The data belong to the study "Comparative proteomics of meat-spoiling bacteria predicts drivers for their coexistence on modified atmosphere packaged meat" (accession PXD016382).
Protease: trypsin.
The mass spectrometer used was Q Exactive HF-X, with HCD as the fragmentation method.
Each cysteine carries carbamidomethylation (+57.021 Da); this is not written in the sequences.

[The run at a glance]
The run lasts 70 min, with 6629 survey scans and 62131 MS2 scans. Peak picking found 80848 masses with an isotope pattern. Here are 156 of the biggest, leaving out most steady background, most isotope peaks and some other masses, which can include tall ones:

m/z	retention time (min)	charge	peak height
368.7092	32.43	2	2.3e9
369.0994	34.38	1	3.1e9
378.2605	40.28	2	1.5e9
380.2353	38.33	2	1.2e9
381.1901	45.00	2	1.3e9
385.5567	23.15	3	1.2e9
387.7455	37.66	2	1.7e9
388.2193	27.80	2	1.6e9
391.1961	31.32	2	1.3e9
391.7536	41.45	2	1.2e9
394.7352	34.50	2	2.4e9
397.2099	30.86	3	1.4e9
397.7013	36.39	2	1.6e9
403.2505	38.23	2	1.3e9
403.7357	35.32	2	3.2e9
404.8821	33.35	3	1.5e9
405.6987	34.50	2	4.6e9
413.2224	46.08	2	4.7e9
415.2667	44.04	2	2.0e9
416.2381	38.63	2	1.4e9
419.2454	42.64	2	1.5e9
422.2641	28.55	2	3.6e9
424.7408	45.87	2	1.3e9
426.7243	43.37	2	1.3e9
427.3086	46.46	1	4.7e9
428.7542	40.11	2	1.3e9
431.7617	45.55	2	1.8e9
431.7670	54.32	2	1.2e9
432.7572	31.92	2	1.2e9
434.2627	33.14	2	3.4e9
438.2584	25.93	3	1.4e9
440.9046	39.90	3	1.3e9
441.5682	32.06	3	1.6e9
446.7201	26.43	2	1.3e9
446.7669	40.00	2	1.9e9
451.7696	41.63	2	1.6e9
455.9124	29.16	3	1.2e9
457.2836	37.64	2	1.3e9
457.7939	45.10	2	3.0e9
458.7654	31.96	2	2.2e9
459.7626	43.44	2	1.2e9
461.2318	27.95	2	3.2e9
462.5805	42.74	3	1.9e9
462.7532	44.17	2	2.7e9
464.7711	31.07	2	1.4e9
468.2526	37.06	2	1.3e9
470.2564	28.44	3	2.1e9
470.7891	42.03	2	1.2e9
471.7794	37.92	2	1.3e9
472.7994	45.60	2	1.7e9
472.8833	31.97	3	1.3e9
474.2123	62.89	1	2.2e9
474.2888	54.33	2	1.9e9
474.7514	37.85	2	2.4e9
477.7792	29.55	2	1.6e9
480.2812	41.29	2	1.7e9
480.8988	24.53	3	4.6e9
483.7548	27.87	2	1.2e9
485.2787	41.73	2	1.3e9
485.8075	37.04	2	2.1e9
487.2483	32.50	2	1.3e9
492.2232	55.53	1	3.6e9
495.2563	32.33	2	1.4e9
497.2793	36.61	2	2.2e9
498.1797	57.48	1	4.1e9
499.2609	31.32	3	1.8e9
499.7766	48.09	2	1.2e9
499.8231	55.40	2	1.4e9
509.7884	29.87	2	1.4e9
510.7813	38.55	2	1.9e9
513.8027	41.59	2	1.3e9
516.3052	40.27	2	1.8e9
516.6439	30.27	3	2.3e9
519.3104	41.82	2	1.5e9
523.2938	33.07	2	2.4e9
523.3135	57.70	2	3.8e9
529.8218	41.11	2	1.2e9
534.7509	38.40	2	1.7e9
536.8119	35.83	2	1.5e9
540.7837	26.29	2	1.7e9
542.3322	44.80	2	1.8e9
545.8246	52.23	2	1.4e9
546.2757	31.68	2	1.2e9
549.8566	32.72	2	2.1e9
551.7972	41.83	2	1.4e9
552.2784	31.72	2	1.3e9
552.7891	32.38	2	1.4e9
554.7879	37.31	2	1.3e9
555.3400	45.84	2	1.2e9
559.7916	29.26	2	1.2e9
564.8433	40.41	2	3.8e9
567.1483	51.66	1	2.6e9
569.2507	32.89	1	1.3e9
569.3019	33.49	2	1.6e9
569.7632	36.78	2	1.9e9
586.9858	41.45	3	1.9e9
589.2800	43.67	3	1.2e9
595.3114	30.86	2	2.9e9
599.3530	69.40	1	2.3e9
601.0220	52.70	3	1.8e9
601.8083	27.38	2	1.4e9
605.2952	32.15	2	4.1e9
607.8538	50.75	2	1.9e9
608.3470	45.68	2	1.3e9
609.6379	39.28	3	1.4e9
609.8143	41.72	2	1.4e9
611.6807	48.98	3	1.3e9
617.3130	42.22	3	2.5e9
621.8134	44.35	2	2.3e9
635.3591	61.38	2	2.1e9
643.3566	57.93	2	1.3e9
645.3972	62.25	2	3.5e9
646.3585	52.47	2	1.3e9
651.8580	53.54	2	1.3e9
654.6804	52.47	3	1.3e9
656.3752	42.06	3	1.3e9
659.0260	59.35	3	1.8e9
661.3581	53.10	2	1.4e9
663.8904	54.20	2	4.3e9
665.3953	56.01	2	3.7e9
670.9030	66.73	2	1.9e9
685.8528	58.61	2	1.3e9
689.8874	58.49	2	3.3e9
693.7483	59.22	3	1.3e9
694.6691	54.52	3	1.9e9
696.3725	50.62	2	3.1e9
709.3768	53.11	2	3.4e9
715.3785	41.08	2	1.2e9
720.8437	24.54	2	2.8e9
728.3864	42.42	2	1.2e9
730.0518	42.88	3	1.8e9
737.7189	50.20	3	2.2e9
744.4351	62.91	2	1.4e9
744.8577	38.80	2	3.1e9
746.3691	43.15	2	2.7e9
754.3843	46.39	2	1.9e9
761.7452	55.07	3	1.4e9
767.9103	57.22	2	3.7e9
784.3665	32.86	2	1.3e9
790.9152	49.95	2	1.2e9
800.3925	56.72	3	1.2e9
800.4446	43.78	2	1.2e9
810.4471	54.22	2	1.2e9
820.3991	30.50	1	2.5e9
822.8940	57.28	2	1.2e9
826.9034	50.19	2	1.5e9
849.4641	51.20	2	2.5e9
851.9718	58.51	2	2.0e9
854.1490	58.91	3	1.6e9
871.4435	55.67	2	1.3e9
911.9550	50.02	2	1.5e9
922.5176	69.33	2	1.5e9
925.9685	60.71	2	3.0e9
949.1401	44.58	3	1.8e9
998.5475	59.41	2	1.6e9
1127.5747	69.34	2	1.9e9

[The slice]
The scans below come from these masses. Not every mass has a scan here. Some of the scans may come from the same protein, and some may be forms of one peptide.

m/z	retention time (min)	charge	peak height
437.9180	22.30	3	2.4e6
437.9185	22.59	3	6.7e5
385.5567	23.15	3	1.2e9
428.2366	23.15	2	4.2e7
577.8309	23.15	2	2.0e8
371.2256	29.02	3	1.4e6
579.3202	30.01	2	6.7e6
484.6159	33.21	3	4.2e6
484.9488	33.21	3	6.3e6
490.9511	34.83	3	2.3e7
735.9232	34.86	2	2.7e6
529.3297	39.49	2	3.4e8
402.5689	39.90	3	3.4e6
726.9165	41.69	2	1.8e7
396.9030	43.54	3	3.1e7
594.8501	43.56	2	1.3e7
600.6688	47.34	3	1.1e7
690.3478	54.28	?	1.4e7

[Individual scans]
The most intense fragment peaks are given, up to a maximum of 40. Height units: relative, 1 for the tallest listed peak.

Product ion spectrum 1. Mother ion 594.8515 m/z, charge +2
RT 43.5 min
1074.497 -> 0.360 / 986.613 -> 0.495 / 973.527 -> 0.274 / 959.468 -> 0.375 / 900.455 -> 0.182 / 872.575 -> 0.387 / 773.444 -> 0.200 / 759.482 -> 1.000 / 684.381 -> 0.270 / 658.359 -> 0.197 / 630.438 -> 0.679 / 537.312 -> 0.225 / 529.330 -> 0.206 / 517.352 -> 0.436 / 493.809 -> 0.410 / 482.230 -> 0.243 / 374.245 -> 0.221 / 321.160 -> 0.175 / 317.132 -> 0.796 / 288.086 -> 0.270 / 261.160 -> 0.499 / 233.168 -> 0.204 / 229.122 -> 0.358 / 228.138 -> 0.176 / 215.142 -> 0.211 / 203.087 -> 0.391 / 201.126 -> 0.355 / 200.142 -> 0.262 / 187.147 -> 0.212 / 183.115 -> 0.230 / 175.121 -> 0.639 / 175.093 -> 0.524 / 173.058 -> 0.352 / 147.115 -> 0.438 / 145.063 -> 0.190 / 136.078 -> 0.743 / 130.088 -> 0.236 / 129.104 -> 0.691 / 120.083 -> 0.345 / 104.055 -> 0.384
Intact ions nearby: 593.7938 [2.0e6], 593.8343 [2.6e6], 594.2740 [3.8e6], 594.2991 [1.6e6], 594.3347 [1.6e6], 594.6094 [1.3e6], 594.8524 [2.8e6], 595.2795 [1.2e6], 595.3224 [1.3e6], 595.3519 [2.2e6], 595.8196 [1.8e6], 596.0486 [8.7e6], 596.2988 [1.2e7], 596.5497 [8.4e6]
Peak identities:
y1 +R	175.121
y4 +TLK	517.352
y5 +I	630.438
y6 +E	759.482
y7 +L	872.575
y8 +N	986.613
y8++	493.809
y9++ +A	529.330
b2 +MA	203.087
b3 +N	317.132
a2	175.093
int(IT-CO)	187.147
int(NL-CO)	200.142
int(IT)	215.142
int(NL)	228.138
immonium M	104.055
Best hit: MANLEITLKR, probability 0.99

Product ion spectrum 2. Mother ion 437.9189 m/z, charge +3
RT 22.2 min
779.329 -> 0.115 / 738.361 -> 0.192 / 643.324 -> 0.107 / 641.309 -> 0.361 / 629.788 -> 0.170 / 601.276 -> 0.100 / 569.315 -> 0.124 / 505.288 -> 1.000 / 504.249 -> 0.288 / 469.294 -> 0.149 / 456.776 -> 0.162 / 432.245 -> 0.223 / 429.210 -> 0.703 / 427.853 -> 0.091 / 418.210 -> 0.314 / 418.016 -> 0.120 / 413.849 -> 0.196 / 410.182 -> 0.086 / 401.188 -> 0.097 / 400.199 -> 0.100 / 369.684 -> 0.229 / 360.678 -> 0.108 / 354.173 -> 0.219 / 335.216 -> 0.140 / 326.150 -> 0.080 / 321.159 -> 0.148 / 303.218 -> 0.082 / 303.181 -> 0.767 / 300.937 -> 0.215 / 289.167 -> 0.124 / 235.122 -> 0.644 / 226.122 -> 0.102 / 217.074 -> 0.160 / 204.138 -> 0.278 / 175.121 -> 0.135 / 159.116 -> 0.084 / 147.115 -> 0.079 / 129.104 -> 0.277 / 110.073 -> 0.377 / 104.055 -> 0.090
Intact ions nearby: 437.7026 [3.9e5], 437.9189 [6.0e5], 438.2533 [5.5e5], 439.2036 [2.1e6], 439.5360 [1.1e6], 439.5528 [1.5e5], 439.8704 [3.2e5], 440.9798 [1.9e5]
Peak identities:
y1 +R	175.121
y2 +Q	303.181
y3 +N[Deamidated]	418.210
y5 +PQ	643.324
b6++	335.216
b9++ +PQN[Deamidated]	505.288
b10++ +Q	569.315
y3-H2O	400.199
p-NH3+++	432.245
Best hit: RSVIGRPQN[Deamidated]QR, probability 0.65; alternatively anything else, probability 0.35

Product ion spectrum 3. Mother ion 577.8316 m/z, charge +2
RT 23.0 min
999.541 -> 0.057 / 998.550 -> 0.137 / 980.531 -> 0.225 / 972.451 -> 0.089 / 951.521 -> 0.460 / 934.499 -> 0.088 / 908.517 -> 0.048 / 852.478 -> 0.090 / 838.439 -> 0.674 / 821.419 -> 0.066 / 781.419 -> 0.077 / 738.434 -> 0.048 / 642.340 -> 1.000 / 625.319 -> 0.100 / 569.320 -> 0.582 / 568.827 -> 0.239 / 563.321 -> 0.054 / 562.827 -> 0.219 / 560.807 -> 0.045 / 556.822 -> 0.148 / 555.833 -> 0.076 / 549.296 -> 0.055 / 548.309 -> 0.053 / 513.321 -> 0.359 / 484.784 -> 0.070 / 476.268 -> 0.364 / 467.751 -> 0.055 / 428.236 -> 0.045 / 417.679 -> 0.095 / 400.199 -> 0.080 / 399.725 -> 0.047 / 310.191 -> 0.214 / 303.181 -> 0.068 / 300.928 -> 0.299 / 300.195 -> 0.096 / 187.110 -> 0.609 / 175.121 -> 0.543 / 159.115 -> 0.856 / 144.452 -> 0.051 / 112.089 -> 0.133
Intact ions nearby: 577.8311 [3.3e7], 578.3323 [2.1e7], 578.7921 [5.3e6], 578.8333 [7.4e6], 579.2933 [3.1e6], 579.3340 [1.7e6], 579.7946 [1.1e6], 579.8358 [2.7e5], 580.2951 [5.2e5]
Peak identities:
y1 +R	175.121
y2 +Q	303.181
y5 +PQN	642.340
y6++ +R	399.725
y7++ +G	428.236
b2 +SV	187.110
b3 +I	300.195
b5 +GR	513.321
b7 +PQ	738.434
b8 +N	852.478
b9 +Q	980.531
y3-NH3	400.199
y5-NH3	625.319
y6-NH3	781.419
y7-NH3	838.439
y8-NH3	951.521
y8-NH3++	476.268
a2	159.115
p-H2O++	568.827
p-NH3++	569.320
immonium R-NH3	112.089
Best hit: SVIGRPQNQR, probability 0.99

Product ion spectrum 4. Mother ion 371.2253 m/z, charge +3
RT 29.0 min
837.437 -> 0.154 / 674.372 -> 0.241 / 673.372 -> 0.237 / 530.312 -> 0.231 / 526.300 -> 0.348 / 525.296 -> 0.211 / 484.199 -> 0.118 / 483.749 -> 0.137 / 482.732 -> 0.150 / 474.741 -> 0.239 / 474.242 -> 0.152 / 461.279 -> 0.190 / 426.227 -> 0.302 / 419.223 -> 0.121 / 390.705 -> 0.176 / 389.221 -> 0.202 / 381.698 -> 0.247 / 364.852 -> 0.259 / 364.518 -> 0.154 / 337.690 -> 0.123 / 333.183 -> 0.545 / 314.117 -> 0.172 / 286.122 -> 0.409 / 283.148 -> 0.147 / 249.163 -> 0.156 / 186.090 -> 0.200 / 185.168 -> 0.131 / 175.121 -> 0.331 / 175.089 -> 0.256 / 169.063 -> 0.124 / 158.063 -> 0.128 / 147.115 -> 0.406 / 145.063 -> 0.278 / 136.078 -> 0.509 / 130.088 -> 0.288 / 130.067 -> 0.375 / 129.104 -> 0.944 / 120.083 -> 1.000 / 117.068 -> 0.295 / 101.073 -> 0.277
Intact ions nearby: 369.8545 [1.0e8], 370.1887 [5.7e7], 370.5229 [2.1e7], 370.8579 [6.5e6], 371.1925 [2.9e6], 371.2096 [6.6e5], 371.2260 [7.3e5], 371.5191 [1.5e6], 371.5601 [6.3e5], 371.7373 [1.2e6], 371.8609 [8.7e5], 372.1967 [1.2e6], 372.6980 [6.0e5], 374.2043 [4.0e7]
Peak identities:
y1 +K	147.115
y1-NH3	130.088
b4-H2O	426.227
Best hit: DTVKHLGLTK, probability 0.60; alternatively anything else, probability 0.40

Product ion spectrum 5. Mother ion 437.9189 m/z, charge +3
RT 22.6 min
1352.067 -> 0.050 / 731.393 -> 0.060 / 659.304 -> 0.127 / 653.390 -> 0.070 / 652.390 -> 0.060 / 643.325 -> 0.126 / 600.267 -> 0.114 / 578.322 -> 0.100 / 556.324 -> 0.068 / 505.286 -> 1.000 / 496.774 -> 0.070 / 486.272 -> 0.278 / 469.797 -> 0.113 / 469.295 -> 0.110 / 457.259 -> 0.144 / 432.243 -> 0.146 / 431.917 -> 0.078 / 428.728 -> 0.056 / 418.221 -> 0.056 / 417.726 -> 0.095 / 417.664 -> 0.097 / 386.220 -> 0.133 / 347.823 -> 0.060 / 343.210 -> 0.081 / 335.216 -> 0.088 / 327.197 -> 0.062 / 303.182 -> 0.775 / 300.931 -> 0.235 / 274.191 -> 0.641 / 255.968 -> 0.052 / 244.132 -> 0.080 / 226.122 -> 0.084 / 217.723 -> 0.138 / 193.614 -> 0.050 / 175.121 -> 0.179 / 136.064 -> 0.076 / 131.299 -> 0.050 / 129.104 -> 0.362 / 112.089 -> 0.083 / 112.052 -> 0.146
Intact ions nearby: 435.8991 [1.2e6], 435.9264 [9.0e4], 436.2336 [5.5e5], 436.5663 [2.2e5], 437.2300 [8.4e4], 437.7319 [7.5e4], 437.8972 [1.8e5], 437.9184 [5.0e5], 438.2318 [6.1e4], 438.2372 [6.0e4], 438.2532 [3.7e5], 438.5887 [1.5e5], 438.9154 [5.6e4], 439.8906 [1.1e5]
Peak identities:
y1 +R	175.121
y2 +Q	303.182
y5 +PQN[Deamidated]	643.325
y7++ +GR	428.728
y10++ +SVI	578.322
b3 +RSV	343.210
b6++ +IGR	335.216
b9++ +PQN[Deamidated]	505.286
b9-NH3++	496.774
p-H2O+++	431.917
p-NH3+++	432.243
int(PQ)	226.122
immonium R-NH3	112.089
Best hit: RSVIGRPQN[Deamidated]QR, probability 0.99

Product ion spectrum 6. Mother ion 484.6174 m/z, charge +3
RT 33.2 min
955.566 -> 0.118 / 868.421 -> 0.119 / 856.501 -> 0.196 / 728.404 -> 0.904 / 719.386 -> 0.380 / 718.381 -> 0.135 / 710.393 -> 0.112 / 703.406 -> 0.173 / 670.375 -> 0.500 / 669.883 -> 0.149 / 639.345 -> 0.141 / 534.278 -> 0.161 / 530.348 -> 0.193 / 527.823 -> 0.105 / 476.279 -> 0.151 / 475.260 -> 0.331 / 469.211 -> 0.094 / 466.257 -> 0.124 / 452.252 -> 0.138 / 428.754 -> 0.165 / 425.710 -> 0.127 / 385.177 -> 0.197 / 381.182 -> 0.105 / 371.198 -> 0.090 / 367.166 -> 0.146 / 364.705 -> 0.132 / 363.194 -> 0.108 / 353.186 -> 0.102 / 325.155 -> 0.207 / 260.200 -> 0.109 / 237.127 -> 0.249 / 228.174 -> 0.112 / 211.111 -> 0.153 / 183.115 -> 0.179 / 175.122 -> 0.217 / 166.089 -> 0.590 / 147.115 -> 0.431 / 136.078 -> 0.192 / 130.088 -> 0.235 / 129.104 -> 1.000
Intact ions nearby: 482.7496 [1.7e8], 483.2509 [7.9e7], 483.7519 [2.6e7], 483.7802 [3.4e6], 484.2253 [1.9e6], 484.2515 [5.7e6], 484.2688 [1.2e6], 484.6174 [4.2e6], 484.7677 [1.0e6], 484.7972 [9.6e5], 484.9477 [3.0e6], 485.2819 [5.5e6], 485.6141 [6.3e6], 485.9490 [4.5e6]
Peak identities:
y1 +K	147.115
y2 +I	260.200
y7	728.404
y7++	364.705
y8 +K	856.501
y8++	428.754
y9 +V	955.566
y10++ +V	527.823
y13++ +NST[Dehydrated]	669.883
y1-H2O	129.104
y1-NH3	130.088
y7-H2O	710.393
b2-NH3	211.111
b4-NH3	381.182
int(PANDA)	469.211
Best hit: INST[Dehydrated]VVKPANDAIK, probability 0.55; alternatively INS[Dehydrated]TVVKPANDAIK, probability 0.35

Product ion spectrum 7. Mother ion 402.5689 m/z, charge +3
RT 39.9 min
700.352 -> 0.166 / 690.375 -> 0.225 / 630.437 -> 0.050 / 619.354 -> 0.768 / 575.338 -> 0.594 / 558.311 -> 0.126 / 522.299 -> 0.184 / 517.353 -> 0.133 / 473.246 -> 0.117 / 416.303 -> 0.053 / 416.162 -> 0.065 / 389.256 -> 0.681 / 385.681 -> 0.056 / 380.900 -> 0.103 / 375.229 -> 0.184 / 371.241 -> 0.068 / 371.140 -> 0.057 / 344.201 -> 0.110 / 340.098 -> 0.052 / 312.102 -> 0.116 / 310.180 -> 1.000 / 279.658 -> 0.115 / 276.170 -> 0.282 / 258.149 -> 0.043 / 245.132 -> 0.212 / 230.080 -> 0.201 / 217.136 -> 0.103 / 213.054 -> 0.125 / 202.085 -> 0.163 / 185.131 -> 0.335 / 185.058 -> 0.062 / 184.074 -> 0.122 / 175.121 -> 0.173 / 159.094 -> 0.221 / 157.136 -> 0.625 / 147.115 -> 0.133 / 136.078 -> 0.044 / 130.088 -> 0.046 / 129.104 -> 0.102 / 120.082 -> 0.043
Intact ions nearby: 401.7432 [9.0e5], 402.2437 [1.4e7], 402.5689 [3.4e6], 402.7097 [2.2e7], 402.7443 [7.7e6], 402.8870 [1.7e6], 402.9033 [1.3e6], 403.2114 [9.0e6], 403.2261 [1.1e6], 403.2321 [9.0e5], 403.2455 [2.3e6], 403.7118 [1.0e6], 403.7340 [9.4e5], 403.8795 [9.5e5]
Peak identities:
y1 +R	175.121
y3 +LK	416.303
y4 +T	517.353
y5 +I	630.437
y6-H2O++	371.241
Best hit: M[Oxidation]ANLEITLKR picked at isotope +1, probability 0.50; alternatively anything else, probability 0.50

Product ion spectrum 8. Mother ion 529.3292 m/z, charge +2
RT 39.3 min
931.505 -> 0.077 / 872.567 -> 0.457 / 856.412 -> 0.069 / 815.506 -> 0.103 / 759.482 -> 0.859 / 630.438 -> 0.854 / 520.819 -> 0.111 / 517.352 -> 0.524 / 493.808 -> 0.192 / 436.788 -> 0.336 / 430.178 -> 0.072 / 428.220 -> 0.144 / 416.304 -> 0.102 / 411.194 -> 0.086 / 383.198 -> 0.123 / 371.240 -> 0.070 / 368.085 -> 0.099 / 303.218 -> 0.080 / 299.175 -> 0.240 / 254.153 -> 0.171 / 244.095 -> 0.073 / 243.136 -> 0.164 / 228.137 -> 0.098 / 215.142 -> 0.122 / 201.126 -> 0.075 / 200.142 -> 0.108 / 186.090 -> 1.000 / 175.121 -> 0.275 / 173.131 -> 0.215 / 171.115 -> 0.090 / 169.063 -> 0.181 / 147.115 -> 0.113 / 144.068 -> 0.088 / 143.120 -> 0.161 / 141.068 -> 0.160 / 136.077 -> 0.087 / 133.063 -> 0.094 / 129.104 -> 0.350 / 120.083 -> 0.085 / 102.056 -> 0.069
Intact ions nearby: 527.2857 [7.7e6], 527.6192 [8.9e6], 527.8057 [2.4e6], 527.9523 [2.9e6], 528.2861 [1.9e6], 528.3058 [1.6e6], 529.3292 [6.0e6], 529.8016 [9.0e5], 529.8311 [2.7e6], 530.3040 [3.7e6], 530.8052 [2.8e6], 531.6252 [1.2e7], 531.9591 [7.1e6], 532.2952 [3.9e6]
Compared with scan 1, the neutral mass is about 131.04 Da lighter. The peaks in common include scan 1's y1, y4, y5, y6, y7 and y8++. Moved by the same mass: scan 1's b3 to 186.090 (b2 here).
Peak identities:
y1 +R	175.121
y2 +K	303.218
y3 +L	416.304
y4 +T	517.352
y5 +I	630.438
y6 +E	759.482
y7 +L	872.567
y7++	436.788
y8++ +N	493.808
b2 +AN	186.090
b3 +L	299.175
b4 +E	428.220
y6-H2O++	371.240
b2-NH3	169.063
b4-NH3	411.194
p-NH3++	520.819
int(NL-CO)	200.142
int(IT)	215.142
int(NL)	228.137
int(LE)	243.136
immonium E	102.056
Best hit: ANLEITLKR, probability 0.99

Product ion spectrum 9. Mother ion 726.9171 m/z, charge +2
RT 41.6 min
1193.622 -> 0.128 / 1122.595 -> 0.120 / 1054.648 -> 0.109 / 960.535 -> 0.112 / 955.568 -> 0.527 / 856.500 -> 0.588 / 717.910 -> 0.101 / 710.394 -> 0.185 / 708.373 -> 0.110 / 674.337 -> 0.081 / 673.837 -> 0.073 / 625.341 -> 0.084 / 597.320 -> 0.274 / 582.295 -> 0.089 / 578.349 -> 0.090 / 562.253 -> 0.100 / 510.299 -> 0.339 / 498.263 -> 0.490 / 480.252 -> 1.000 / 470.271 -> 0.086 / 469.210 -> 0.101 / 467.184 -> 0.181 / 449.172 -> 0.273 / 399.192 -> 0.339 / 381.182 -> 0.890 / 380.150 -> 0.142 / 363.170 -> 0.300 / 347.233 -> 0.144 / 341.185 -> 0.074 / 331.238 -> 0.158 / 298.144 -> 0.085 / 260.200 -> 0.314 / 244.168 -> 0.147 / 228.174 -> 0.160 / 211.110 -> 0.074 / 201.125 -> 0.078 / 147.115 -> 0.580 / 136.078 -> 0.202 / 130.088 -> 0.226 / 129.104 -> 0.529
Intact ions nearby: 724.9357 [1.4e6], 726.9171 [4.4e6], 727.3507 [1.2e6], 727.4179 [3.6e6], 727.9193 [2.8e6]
Peak identities:
y1 +K	147.115
y2 +I	260.200
y3 +A	331.238
y8	856.500
y9 +V	955.568
y10 +V	1054.648
y11++ +T	578.349
b2 +IN[Ammonia-loss]	211.110
b3 +S	298.144
b4 +T	399.192
b5 +V	498.263
b11	1122.595
b12 +A	1193.622
y1-H2O	129.104
y1-NH3	130.088
y7-H2O	710.394
b4-H2O	381.182
b5-H2O	480.252
a5	470.271
p-H2O++	717.910
int(TV)	201.125
int(VK)	228.174
int(PANDA)	469.210
int(PANDAI)	582.295
Best hit: IN[Ammonia-loss]STVVKPANDAIK, probability 0.70; alternatively anything else, probability 0.30

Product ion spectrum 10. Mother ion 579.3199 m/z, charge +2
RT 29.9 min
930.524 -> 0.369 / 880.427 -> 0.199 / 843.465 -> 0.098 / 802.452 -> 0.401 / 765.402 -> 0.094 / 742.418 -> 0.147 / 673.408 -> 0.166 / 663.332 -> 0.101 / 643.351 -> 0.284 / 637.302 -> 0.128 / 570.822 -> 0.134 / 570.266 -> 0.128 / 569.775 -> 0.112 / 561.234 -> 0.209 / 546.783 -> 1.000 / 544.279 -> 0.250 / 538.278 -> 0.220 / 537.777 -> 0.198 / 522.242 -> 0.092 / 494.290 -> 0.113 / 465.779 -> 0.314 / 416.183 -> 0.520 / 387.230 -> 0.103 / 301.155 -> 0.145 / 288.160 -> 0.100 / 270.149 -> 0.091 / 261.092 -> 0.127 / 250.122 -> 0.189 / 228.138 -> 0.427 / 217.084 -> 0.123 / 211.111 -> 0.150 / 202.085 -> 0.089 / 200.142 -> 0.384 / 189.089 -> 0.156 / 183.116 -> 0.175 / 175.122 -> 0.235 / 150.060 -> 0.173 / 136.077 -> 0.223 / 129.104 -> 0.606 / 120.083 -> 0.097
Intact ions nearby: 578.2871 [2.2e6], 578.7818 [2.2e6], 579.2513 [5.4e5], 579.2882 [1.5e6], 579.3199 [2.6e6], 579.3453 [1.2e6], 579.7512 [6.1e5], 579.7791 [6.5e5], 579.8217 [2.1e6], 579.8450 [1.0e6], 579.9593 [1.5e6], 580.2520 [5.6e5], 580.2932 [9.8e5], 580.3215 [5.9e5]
Peak identities:
y4	416.183
y5 +K	544.279
y6 +V	643.351
y7 +V	742.418
y8 +T	843.465
b2 +IN	228.138
b2-NH3	211.111
a2	200.142
int(STV-H2O)	270.149
int(STV)	288.160
int(STVV)	387.230
Best hit: INSTVVKPAND, probability 0.99

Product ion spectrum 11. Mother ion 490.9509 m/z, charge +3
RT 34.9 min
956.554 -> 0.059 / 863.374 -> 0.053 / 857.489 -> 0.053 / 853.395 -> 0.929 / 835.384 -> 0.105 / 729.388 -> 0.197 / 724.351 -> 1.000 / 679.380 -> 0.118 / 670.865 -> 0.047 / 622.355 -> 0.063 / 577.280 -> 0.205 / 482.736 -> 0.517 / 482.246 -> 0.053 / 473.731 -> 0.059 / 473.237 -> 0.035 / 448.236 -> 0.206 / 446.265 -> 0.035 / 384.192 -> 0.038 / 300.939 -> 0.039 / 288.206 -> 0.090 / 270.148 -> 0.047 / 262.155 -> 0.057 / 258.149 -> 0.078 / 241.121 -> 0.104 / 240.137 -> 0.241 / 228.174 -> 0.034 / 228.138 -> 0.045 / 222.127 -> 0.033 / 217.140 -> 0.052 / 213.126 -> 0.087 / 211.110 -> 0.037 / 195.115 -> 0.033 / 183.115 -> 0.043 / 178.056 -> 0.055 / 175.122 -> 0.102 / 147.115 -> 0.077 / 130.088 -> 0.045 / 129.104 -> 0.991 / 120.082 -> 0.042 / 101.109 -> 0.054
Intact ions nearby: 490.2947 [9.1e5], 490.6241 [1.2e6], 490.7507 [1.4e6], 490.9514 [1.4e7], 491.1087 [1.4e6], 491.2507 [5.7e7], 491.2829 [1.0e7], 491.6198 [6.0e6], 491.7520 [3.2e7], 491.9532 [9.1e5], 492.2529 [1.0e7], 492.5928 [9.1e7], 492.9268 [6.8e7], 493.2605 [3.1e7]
Compared with scan 10, this peptide measures about 313.21 Da heavier. Shared peaks include scan 10's b2. Moved by the same mass: scan 10's y4 to 729.388 (y7 here), y5 to 857.489 (y8 here), y6 to 956.554 (y9 here).
Peak identities:
y1 +K	147.115
y4 +DAI	446.265
y7 +PAN[Deamidated]	729.388
y8 +K	857.489
y9 +V	956.554
y12++ +STV	622.355
y13++ +N	679.380
b2 +IN	228.138
y1-H2O	129.104
y1-NH3	130.088
y13-NH3++	670.865
b2-NH3	211.110
immonium K	101.109
Best hit: INSTVVKPAN[Deamidated]DAIK, probability 0.85; alternatively anything else, probability 0.15

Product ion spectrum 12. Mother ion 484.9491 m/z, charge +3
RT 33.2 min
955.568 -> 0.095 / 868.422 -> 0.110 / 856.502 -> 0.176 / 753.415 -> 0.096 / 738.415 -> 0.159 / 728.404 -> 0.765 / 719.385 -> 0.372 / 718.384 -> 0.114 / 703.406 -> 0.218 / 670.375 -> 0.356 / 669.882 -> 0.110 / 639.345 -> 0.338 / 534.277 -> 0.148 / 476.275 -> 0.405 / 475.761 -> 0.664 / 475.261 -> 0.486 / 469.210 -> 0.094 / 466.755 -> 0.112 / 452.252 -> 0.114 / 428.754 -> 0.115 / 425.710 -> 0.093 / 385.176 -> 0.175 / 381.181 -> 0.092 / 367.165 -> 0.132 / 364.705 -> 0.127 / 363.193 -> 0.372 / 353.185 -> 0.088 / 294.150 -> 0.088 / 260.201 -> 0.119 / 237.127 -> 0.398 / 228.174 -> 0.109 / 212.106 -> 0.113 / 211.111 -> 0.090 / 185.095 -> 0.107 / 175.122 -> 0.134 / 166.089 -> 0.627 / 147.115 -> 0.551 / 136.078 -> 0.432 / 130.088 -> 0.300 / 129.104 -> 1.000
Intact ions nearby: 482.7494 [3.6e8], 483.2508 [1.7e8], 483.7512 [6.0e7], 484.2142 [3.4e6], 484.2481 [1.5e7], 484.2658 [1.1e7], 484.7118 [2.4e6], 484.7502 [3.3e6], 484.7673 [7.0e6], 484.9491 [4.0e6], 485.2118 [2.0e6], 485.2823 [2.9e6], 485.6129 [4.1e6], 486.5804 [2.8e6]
Peak identities:
y1 +K	147.115
y2 +I	260.201
y7	728.404
y7++	364.705
y8 +K	856.502
y8++	428.754
y9 +V	955.568
y13++	670.375
b2 +IN[Ammonia-loss]	211.111
y1-H2O	129.104
y1-NH3	130.088
b4-H2O	381.181
int(N[Ammonia-loss]STV)	385.176
int(PANDA)	469.210
Best hit: IN[Ammonia-loss]STVVKPANDAIK, probability 0.70; alternatively anything else, probability 0.30

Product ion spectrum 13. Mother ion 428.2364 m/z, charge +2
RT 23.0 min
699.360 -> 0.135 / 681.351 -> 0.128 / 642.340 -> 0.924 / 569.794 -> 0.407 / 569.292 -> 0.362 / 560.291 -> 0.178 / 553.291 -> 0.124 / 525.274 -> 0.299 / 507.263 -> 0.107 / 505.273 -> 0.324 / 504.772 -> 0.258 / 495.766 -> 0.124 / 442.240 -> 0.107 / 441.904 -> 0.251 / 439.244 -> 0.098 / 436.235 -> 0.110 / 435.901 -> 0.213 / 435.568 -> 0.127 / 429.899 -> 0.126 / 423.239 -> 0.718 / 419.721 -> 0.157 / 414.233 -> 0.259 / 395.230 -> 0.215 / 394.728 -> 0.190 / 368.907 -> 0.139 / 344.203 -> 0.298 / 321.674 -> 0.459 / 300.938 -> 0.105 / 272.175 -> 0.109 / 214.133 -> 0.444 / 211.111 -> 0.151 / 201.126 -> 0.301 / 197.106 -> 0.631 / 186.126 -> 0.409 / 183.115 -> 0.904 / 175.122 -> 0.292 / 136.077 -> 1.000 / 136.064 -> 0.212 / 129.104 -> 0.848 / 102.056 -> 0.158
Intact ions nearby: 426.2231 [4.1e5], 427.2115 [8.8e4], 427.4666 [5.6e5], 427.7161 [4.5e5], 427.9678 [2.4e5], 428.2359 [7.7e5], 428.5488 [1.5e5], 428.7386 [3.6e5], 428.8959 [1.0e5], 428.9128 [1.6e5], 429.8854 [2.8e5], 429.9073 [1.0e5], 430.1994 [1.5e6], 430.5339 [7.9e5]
Relative to scan 3, the neutral mass is about 299.19 Da lighter. The two peak together, so the shorter may have broken off the longer in the ion source. The peaks in common include that scan's y1 and y5. Shifted by that mass: that scan's b5 to 214.133 (b2 here), b7 to 439.244 (b4 here), b8 to 553.291 (b5 here), b9 to 681.351 (b6 here).
Peak identities:
y1 +R	175.122
y5	642.340
y5++	321.674
b2 +GR	214.133
b4 +PQ	439.244
b5 +N	553.291
b6 +Q	681.351
b2-NH3	197.106
p-NH3++	419.721
Best hit: GRPQNQR, probability 0.85; alternatively anything else, probability 0.15

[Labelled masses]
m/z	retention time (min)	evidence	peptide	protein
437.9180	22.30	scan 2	RSVIGRPQN[Deamidated]QR (uncertain)	rpmD, if the peptide is right
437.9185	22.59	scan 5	RSVIGRPQN[Deamidated]QR	rpmD
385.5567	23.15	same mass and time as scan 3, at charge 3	SVIGRPQNQR	rpmD
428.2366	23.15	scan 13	GRPQNQR	rpmD
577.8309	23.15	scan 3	SVIGRPQNQR	rpmD
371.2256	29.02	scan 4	DTVKHLGLTK (uncertain)	rpmD, if the peptide is right
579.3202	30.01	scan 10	INSTVVKPAND	rpmD
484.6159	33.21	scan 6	INST[Dehydrated]VVKPANDAIK (site uncertain)	rpmD
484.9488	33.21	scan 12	IN[Ammonia-loss]STVVKPANDAIK (uncertain)	rpmD, if the peptide is right
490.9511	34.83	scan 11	INSTVVKPAN[Deamidated]DAIK	rpmD
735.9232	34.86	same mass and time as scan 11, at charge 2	INSTVVKPAN[Deamidated]DAIK	rpmD
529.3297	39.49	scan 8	ANLEITLKR	rpmD
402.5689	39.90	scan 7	M[Oxidation]ANLEITLKR picked at isotope +1 (uncertain)	rpmD, if the peptide is right
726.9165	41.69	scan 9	IN[Ammonia-loss]STVVKPANDAIK (uncertain)	rpmD, if the peptide is right
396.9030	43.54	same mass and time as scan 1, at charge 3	MANLEITLKR	rpmD
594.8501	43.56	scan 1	MANLEITLKR	rpmD
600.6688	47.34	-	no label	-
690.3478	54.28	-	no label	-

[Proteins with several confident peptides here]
- Scans 1, 3, 5, 6, 8, 10, 11 and 13: 7 peptides of Large ribosomal subunit protein uL30 (rpmD, A0AAW9JSG0). These scans cover residues 1-20 and 31-44 of its 59 residues. Scans 2, 4, 7, 9 and 12 may belong here too.